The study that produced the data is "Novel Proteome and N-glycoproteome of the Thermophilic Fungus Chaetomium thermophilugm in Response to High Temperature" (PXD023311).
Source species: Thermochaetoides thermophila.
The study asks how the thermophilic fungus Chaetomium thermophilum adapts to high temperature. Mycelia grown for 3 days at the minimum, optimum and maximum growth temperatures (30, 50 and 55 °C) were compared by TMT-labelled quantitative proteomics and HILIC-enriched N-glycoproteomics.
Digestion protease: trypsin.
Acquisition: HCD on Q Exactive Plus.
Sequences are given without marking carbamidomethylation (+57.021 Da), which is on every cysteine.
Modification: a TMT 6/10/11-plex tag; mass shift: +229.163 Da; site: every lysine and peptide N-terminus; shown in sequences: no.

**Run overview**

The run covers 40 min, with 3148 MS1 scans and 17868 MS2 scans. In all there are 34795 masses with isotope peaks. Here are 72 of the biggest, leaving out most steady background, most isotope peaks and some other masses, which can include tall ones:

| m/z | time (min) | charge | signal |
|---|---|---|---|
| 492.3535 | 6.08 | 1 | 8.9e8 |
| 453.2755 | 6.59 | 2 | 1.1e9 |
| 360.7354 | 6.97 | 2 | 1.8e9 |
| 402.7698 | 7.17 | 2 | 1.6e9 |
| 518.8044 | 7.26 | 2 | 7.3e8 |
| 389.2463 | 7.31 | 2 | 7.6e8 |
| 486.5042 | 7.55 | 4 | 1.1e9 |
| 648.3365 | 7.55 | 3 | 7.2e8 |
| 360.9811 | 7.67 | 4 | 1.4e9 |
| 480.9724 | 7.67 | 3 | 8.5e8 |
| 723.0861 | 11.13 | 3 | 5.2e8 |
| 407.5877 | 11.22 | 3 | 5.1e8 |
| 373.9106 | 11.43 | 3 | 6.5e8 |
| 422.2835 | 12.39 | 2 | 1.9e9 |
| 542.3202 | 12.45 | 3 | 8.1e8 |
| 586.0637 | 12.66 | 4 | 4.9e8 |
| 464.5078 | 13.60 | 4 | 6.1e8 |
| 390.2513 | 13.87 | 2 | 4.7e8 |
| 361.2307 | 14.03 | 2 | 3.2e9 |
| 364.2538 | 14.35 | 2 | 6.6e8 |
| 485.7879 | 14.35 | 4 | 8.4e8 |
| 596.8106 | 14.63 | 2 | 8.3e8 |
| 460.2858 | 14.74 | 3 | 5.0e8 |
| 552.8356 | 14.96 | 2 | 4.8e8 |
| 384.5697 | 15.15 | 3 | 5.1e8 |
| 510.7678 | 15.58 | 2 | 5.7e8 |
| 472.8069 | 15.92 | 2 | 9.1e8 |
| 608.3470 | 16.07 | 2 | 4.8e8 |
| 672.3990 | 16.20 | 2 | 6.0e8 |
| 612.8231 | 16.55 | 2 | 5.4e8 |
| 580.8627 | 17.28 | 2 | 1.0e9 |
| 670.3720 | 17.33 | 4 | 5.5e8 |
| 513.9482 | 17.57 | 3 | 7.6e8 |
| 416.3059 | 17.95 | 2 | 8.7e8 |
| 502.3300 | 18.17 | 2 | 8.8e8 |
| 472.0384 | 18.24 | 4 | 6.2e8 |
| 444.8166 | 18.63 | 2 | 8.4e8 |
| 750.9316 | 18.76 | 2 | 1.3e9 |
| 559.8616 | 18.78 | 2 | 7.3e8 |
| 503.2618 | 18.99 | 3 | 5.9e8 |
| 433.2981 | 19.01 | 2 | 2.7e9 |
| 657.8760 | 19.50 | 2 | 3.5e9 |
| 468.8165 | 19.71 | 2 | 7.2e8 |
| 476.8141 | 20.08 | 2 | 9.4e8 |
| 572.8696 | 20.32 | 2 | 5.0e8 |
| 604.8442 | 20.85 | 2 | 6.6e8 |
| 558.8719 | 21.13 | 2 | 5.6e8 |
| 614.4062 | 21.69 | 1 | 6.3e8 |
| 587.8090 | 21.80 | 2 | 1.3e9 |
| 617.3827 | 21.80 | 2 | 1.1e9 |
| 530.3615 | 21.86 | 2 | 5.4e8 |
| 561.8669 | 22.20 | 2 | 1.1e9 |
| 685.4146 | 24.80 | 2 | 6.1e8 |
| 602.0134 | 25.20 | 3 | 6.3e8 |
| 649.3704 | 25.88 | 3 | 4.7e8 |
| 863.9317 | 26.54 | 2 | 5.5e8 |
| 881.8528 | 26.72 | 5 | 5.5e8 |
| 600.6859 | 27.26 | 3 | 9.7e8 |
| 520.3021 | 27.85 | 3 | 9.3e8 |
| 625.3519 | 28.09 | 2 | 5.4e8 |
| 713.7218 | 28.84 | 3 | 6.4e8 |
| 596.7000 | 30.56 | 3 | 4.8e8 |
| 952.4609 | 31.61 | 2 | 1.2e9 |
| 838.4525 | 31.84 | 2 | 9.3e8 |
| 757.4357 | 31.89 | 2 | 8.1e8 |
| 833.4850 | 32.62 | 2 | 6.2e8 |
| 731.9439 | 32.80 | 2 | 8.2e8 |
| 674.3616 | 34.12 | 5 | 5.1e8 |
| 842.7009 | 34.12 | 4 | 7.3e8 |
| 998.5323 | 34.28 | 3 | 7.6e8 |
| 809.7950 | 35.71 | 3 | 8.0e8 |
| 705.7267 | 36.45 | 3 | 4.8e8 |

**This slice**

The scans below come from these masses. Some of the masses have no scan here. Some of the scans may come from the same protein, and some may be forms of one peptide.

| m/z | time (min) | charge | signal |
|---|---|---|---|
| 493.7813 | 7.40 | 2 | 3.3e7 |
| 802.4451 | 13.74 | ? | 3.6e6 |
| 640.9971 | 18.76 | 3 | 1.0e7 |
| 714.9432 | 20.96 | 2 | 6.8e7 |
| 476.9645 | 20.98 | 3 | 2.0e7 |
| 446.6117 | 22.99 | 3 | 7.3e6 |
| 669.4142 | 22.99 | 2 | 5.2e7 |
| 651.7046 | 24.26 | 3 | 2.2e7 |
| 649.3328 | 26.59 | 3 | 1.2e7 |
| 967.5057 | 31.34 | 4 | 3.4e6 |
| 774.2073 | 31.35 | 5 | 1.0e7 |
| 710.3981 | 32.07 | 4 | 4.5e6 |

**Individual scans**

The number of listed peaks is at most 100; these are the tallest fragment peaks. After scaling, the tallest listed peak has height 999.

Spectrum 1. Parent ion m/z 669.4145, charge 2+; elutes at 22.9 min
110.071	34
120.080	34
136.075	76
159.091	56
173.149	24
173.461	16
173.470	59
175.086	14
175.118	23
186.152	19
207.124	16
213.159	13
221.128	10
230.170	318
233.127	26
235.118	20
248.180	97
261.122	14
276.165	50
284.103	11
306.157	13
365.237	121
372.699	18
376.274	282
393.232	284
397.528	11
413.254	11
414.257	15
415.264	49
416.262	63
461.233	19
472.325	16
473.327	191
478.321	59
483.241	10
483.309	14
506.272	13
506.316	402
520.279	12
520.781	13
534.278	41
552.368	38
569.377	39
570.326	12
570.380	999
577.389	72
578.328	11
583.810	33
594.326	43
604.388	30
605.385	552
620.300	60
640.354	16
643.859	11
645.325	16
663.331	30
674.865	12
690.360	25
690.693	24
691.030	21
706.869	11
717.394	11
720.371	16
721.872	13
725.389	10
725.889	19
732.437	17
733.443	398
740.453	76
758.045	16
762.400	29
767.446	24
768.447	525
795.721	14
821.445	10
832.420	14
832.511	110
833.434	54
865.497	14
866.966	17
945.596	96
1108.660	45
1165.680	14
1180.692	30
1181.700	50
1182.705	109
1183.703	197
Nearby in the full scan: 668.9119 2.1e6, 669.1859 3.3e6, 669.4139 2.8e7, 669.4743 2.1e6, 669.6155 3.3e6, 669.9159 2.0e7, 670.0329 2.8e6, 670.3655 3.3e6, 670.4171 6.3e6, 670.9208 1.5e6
Best candidate: YLVYPPK
Conf.: 0.99
Fragment annotation: y1 +K 376.274, y2 +P 473.327, y3 +P 570.380, y4 +Y 733.443, y5 +V 832.511, y6 +L 945.596, b1 +Y 393.232, b2 +L 506.316, b3 +V 605.385, b4 +Y 768.447, b5 +P 865.497, y3-H2O 552.368, a1 365.237, a2 478.321, a3 577.389, a4 740.453, internal LV 213.159, internal YP-CO 233.127, internal YP 261.122, imm Y 136.075, tag ion 230.170

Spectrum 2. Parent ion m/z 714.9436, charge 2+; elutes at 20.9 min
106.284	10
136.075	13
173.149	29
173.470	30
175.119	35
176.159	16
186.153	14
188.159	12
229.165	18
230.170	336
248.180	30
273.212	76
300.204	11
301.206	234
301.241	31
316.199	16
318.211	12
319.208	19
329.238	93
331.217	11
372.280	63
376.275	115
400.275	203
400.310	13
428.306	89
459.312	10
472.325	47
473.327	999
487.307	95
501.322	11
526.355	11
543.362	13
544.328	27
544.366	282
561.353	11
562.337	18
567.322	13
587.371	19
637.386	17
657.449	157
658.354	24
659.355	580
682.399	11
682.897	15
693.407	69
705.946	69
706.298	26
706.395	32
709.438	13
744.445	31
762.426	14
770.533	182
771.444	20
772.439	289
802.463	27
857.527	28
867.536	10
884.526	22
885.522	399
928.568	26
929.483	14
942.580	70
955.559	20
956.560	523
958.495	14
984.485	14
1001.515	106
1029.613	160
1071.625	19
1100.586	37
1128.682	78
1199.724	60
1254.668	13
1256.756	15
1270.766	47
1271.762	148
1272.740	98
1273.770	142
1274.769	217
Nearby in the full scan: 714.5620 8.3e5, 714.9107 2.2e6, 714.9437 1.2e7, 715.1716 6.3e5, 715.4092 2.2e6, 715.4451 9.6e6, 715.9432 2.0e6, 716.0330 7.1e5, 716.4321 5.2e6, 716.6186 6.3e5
Best candidate: AVSGDILAPK
Conf.: 0.99
Fragment annotation: y1 +K 376.275, y2 +P 473.327, y3 +A 544.366, y4 +L 657.449, y5 +I 770.533, y7 +GD 942.580, y8 +S 1029.613, y9 +V 1128.682, b1 +A 301.206, b2 +V 400.275, b3 +S 487.307, b4 +G 544.328, b5 +D 659.355, b6 +I 772.439, b7 +L 885.522, b8 +A 956.560, y3-H2O 526.355, a1 273.212, a2 372.280, a3 459.312, a6 744.445, a7 857.527, a8 928.568, tag ion 230.170

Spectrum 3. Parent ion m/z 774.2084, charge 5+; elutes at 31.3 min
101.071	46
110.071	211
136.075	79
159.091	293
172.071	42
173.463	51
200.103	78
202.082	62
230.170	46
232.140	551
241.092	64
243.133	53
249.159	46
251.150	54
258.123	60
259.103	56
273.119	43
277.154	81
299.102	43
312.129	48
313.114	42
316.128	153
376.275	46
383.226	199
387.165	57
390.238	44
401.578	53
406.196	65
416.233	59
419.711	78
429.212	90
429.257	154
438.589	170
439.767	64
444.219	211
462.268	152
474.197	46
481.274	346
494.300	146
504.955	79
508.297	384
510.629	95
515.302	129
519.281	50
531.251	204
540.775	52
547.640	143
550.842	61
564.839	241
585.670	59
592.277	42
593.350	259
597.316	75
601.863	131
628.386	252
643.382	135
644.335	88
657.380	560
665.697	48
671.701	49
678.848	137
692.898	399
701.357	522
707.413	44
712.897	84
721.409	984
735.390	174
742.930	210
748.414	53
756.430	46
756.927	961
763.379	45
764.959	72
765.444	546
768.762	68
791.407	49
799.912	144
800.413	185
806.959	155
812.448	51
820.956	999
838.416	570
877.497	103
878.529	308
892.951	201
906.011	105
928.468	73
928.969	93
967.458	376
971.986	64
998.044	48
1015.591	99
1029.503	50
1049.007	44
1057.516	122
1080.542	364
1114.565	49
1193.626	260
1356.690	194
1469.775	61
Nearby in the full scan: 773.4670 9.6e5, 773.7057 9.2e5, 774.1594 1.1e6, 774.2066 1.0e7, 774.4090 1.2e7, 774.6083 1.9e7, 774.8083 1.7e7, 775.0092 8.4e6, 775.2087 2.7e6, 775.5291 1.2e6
Best candidate: GEVIHIHLGQAGAQLGNSAWELYLLEHGLSPDGR
Conf.: 0.99
Fragment annotation: y2 +GR 232.140, y4 +PD 444.219, y5 +S 531.251, y6 +L 644.335, y7 +G 701.357, y8 +H 838.416, y8^2 419.711, y9 +E 967.458, y10 +L 1080.542, y10^2 540.775, y11 +L 1193.626, y11^2 597.316, y12 +Y 1356.690, y12^2 678.848, y13 +L 1469.775, y13^2 735.390, y14^2 +E 799.912, y15^2 +W 892.951, y16^2 +A 928.468, y17^2 +S 971.986, y19^2 +GN 1057.516, b2 +GE 416.233, b3 +V 515.302, b4 +I 628.386, b5 +H 765.444, b5^2 383.226, b6 +I 878.529, b6^2 439.767, b7 +H 1015.591, b7^2 508.297, b8^2 +L 564.839, b9^2 +G 593.350, b10^2 +Q 657.380, b10^3 438.589, b11^2 +A 692.898, b11^3 462.268, b12^2 +G 721.409, b12^3 481.274, b13^2 +A 756.927, b13^3 504.955, b14^2 +Q 820.956, b14^3 547.640, b15^2 +L 877.497, b16^2 +G 906.011, y19-NH3^2 1049.007, b12-NH3^2 712.897, b13-NH3^2 748.414, b14-NH3^2 812.448, internal GN 172.071, internal QA 200.103, internal NS 202.082, internal GNS-H2O 241.092, internal EL 243.133, internal LY-CO 249.159, internal IH 251.150, internal AW 258.123, internal GNS 259.103, internal NSA 273.119, internal LY 277.154, internal WE 316.128, internal AWE 387.165, internal LYL 390.238, internal ELY 406.196, internal WEL 429.212, internal SAWE 474.197, internal ELYL 519.281, internal WELY 592.277, imm Q 101.071, imm H 110.071, imm Y 136.075, imm W 159.091, tag ion 230.170, y14^2 iso1 800.413, y16^2 iso1 928.969

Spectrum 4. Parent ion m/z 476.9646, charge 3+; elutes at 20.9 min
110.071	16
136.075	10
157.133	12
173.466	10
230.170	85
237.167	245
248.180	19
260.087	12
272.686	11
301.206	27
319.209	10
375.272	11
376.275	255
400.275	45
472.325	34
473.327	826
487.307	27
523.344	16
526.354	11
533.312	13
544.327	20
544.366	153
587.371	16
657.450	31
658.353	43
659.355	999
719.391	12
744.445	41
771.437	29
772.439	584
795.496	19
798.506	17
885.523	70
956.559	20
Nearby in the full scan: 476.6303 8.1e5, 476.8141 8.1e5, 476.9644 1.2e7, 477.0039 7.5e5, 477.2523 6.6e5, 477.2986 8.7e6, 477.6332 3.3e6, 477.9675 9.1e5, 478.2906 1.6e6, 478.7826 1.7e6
The same neutral mass as scan 2, at another charge and at about the same time. The peaks in common include that scan's b5, b6, b7, b8, y1, y2, y3 and y4.
Best candidate: AVSGDILAPK
Conf.: 0.99
Fragment annotation: y1 +K 376.275, y2 +P 473.327, y2^2 237.167, y3 +A 544.366, y3^2 272.686, y4 +L 657.450, b1 +A 301.206, b2 +V 400.275, b3 +S 487.307, b4 +G 544.327, b5 +D 659.355, b6 +I 772.439, b7 +L 885.523, b8 +A 956.559, y3-H2O 526.354, a6 744.445, internal SGD 260.087, tag ion 230.170

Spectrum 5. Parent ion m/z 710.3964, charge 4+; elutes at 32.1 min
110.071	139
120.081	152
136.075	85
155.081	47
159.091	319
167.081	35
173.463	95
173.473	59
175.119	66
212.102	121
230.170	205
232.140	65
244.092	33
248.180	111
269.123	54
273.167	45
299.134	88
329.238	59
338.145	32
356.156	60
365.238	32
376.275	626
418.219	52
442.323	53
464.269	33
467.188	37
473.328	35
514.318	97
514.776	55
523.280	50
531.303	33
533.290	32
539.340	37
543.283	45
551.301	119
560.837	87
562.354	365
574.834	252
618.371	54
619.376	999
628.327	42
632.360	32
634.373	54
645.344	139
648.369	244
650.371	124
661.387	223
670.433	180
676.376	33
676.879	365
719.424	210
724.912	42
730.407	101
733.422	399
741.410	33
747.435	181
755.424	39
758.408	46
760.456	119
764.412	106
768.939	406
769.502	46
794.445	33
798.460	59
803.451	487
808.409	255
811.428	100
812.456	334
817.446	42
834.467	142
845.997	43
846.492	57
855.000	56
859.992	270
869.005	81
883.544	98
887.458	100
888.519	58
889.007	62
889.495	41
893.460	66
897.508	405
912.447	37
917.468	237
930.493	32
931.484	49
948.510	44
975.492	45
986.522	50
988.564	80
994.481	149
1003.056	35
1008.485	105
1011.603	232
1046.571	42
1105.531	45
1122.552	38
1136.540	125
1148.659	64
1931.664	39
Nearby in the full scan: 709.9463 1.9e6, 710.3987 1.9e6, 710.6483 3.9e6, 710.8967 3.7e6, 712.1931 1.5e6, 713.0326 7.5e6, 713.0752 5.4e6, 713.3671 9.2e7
Best candidate: VLLDVNQHFGLASLGPNSQGWK
Conf.: 0.99
Fragment annotation: y1 +K 376.275, y2 +W 562.354, y3 +G 619.376, y4 +Q 747.435, y5 +S 834.467, y6 +N 948.510, y7^2 +P 523.280, b1 +V 329.238, b2 +L 442.323, b4 +LD 670.433, b5 +V 769.502, b6 +N 883.544, b7 +Q 1011.603, b8 +H 1148.659, b8^2 574.834, b9^2 +F 648.369, b10^2 +G 676.879, b11^2 +L 733.422, b12^2 +A 768.939, b13^2 +S 812.456, b14^2 +L 869.005, b15^2 +G 897.508, b17^2 +PN 1003.056, b18^2 +S 1046.571, y2-NH3^2 273.167, y4-NH3 730.407, y5-NH3 817.446, y6-H2O 930.493, y6-NH3 931.484, y7-NH3^2 514.776, y8-NH3^2 543.283, b11-NH3^2 724.912, b13-H2O^2 803.451, b14-H2O^2 859.992, internal GP 155.081, internal PN 212.102, internal GPN 269.123, internal PNS 299.134, internal GPNS 356.156, imm H 110.071, imm F 120.081, imm W 159.091, tag ion 230.170

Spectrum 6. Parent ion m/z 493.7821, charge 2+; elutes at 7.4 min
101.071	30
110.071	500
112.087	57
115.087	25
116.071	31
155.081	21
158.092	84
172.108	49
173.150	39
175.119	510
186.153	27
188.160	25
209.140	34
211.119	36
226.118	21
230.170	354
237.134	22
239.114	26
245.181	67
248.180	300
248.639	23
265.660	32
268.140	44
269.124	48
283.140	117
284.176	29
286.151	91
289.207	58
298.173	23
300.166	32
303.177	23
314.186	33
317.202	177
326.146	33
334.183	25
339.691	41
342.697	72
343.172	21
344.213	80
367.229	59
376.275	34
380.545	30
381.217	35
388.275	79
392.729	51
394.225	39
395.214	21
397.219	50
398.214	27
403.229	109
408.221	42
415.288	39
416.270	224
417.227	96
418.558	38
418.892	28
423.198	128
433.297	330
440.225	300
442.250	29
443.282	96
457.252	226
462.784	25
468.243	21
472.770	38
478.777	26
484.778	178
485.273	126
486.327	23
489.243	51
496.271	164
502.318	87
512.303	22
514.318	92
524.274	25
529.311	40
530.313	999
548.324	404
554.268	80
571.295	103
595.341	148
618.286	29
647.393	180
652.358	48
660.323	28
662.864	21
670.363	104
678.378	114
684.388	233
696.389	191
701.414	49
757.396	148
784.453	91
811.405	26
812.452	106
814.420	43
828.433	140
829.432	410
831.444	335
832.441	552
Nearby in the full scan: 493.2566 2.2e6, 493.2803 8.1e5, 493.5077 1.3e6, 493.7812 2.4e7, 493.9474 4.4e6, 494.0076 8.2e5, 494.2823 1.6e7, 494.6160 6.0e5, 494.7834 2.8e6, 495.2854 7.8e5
Best candidate: SVNPGQR
Conf.: 0.98
Fragment annotation: y1 +R 175.119, y2 +Q 303.177, y4 +PG 457.252, y5 +N 571.295, y5^2 286.151, y6 +V 670.363, b1 +S 317.202, b2 +V 416.270, b3 +N 530.313, b5 +PG 684.388, b6 +Q 812.452, y1-NH3 158.092, y3-NH3 343.172, y4-NH3 440.225, y5-NH3 554.268, b3-H2O 512.303, a1 289.207, a2 388.275, a3 502.318, a6 784.453, p-H2O^2 484.778, p-NH3^2 485.273, internal NPG 269.124, internal PGQ 283.140, imm Q 101.071, imm R-NH3 112.087, tag ion 230.170

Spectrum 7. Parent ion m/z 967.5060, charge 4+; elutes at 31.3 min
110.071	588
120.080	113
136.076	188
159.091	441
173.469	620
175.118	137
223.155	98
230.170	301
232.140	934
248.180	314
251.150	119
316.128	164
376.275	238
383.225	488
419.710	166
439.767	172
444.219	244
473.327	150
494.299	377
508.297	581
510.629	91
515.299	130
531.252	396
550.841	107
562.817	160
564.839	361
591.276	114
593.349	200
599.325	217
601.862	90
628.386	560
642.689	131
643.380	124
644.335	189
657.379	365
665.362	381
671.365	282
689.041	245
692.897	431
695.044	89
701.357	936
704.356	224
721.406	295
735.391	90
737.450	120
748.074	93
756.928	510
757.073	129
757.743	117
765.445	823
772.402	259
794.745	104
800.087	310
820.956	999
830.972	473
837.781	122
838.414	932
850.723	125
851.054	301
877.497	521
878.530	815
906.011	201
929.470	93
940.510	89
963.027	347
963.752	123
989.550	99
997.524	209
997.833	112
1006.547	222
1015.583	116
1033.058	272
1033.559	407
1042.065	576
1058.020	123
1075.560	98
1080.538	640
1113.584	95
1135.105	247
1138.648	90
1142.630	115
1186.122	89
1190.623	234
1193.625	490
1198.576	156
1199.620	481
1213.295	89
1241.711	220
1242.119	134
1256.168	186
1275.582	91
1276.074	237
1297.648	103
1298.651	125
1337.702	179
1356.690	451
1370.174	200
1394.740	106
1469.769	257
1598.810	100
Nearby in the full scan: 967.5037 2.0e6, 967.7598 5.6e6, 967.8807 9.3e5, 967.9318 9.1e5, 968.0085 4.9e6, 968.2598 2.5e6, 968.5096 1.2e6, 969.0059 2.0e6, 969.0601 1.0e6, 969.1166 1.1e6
The same neutral mass as scan 3, at another charge and at about the same time. Shared peaks include scan 3's y7, y8, y8^2, y10, y11, y12, y13 and y13^2.
Best candidate: GEVIHIHLGQAGAQLGNSAWELYLLEHGLSPDGR
Conf.: 0.99
Fragment annotation: y1 +R 175.118, y2 +G 232.140, y4 +PD 444.219, y5 +S 531.252, y6 +L 644.335, y7 +G 701.357, y8 +H 838.414, y8^2 419.710, y10 +LE 1080.538, y11 +L 1193.625, y12 +Y 1356.690, y13 +L 1469.769, y13^2 735.391, y14 +E 1598.810, y23^2 1242.119, y26^2 +GQA 1370.174, b3 +GEV 515.299, b4 +I 628.386, b5 +H 765.445, b5^2 383.225, b6 +I 878.530, b6^2 439.767, b7 +H 1015.583, b7^2 508.297, b8^2 +L 564.839, b9^2 +G 593.349, b10^2 +Q 657.379, b11^2 +A 692.897, b12^2 +G 721.406, b13^2 +A 756.928, b14^2 +Q 820.956, b15^2 +L 877.497, b16^2 +G 906.011, b17^2 +N 963.027, b18^2 +S 1006.547, b18^3 671.365, b19^2 +A 1042.065, b19^3 695.044, b20^2 +W 1135.105, b20^3 757.073, b21^2 +E 1199.620, b21^3 800.087, b22^2 +L 1256.168, b22^3 837.781, b23^2 +Y 1337.702, b19-H2O^2 1033.058, b19-NH3^2 1033.559, b21-H2O^2 1190.623, a5 737.450, internal IH-CO 223.155, internal IH 251.150, internal WE 316.128, imm H 110.071, imm Y 136.076, imm W 159.091, tag ion 230.170

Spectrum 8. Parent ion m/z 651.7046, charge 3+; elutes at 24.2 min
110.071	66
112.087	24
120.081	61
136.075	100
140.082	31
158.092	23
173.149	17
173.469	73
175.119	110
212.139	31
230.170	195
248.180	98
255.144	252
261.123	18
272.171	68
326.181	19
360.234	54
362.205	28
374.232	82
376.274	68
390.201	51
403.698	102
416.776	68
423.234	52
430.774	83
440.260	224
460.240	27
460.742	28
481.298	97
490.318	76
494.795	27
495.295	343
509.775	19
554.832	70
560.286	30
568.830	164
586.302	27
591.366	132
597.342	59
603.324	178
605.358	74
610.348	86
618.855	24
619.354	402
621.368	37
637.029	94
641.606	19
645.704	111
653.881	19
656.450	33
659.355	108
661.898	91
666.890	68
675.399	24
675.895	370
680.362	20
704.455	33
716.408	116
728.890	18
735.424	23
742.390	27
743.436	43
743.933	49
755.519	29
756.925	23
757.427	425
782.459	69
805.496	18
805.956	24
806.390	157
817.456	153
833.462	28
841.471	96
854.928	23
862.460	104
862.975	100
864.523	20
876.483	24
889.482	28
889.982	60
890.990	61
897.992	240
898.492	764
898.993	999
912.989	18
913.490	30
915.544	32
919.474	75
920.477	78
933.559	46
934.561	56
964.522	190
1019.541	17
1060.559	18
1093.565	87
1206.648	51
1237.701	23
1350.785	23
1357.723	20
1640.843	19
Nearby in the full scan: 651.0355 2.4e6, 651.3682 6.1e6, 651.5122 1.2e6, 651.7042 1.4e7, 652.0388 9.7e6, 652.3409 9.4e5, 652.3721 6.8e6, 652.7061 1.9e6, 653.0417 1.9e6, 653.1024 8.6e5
Best candidate: CKLEFTIYPAPR
Conf.: 0.99
Fragment annotation: y1 +R 175.119, y2 +P 272.171, y4 +PA 440.260, y5 +Y 603.324, y6 +I 716.408, y7 +T 817.456, y8 +F 964.522, y9 +E 1093.565, y10 +L 1206.648, y11^2 +K 782.459, b1 +C 390.201, b2^2 +K 374.232, b3^2 +L 430.774, b4^2 +E 495.295, b5^2 +F 568.830, b6 +T 1237.701, b6^2 619.354, b7 +I 1350.785, b7^2 675.895, b8^2 +Y 757.427, b9^2 +P 805.956, b10^2 +A 841.471, y1-NH3 158.092, y2-NH3 255.144, y3-NH3 326.181, y4-NH3 423.234, y5-NH3 586.302, b6-H2O^2 610.348, b7-H2O^2 666.890, a1 362.205, p-H2O^3 645.704, internal YP 261.123, imm R-NH3 112.087, imm F 120.081, imm Y 136.075, tag ion 230.170
Likely interfering peptide: QSDVM(ox)IVAGTLTNK, charge 3, m/z 651.03; its peaks: y1 376.274, y2 490.318, b3 560.286, y3 591.366, b4 659.355, y5 805.496, b5 806.390, b6 919.474, y7 933.559

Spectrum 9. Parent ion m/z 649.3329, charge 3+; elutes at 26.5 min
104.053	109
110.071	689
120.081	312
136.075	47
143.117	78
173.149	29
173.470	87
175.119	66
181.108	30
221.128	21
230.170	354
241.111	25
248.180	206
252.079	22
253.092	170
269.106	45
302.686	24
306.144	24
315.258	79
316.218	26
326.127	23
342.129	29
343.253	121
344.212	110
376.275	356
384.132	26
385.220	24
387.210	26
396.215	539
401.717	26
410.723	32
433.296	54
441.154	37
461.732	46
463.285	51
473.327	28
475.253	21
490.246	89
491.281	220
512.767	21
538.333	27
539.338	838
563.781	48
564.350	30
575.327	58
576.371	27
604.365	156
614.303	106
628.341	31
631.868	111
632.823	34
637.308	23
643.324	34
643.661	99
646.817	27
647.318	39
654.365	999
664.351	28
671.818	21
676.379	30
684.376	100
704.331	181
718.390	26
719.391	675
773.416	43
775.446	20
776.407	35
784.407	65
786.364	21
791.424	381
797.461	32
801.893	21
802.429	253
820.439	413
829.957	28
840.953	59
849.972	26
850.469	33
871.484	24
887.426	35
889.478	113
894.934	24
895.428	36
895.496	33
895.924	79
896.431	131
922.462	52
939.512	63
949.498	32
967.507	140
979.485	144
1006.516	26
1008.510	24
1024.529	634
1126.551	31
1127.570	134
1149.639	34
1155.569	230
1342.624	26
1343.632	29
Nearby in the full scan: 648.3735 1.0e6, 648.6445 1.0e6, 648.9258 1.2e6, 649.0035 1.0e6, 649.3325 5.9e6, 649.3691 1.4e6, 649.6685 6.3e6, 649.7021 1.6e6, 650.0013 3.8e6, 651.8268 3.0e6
Best candidate: NFIDTFGMHDYK
Conf.: 0.99
Fragment annotation: y1 +K 376.275, y2 +Y 539.338, y3 +D 654.365, y4 +H 791.424, y4^2 396.215, y5 +M 922.462, y5^2 461.732, y6 +G 979.485, y6^2 490.246, y7 +F 1126.551, y7^2 563.781, y8^2 +T 614.303, y9 +D 1342.624, y9^2 671.818, y11^2 +FI 801.893, b1 +N 344.212, b2 +F 491.281, b3 +I 604.365, b4 +D 719.391, b5 +T 820.439, b6 +F 967.507, b7 +G 1024.529, b8 +M 1155.569, b9^2 +H 646.817, b10^2 +D 704.331, y4-H2O 773.416, y4-H2O^2 387.210, b5-H2O 802.429, b6-H2O 949.498, b7-H2O 1006.516, a1 316.218, a2 463.285, a3 576.371, a6 939.512, a8 1127.570, p-H2O^3 643.324, p-NH3^3 643.661, internal MH-CO 241.111, internal HD 253.092, internal MH 269.106, internal TFG 306.144, internal GMH 326.127, internal MHD 384.132, internal GMHD 441.154, imm M 104.053, imm H 110.071, imm F 120.081, imm Y 136.075, tag ion 230.170, b9^2 iso1 647.318, y9 iso1 1343.632

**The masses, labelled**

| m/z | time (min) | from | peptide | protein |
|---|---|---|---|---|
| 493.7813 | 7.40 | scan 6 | SVNPGQR | Mitochondrial aspartate-glutamate transporter AGC1 (G0SDU1) |
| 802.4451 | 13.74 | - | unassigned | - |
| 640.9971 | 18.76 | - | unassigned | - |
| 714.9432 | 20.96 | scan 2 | AVSGDILAPK | Mitochondrial aspartate-glutamate transporter AGC1 (G0SDU1) |
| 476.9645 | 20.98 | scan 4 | AVSGDILAPK | Mitochondrial aspartate-glutamate transporter AGC1 (G0SDU1) |
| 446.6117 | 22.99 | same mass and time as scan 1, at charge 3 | YLVYPPK | Carboxypeptidase (G0SFE3) |
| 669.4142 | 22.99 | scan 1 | YLVYPPK | Carboxypeptidase (G0SFE3) |
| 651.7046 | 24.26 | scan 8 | CKLEFTIYPAPR | Tubulin alpha chain (G0SHT4) |
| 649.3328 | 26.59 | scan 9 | NFIDTFGMHDYK | Carboxypeptidase (G0SFE3) |
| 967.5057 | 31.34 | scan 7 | GEVIHIHLGQAGAQLGNSAWELYLLEHGLSPDGR | Tubulin alpha chain (G0SHT4) |
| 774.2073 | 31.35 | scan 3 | GEVIHIHLGQAGAQLGNSAWELYLLEHGLSPDGR | Tubulin alpha chain (G0SHT4) |
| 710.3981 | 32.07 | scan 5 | VLLDVNQHFGLASLGPNSQGWK | Mitochondrial aspartate-glutamate transporter AGC1 (G0SDU1) |

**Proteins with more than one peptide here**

- Scans 1 and 9: 2 peptides of Carboxypeptidase (CTHT_0061740, G0SFE3, Chaetomium thermophilum). These scans cover residues 197-208 and 297-303 of its 578 residues.
- Scans 2, 4, 5 and 6: 3 peptides of Mitochondrial aspartate-glutamate transporter AGC1 (CTHT_0052990, G0SDU1, Chaetomium thermophilum). These scans cover residues 377-383, 638-647 and 664-685 of its 698 residues.
- Scans 3, 7 and 8: 2 peptides of Tubulin alpha chain (CTHT_0073290, G0SHT4, Chaetomium thermophilum). These scans cover residues 3-36 and 166-177 of its 454 residues.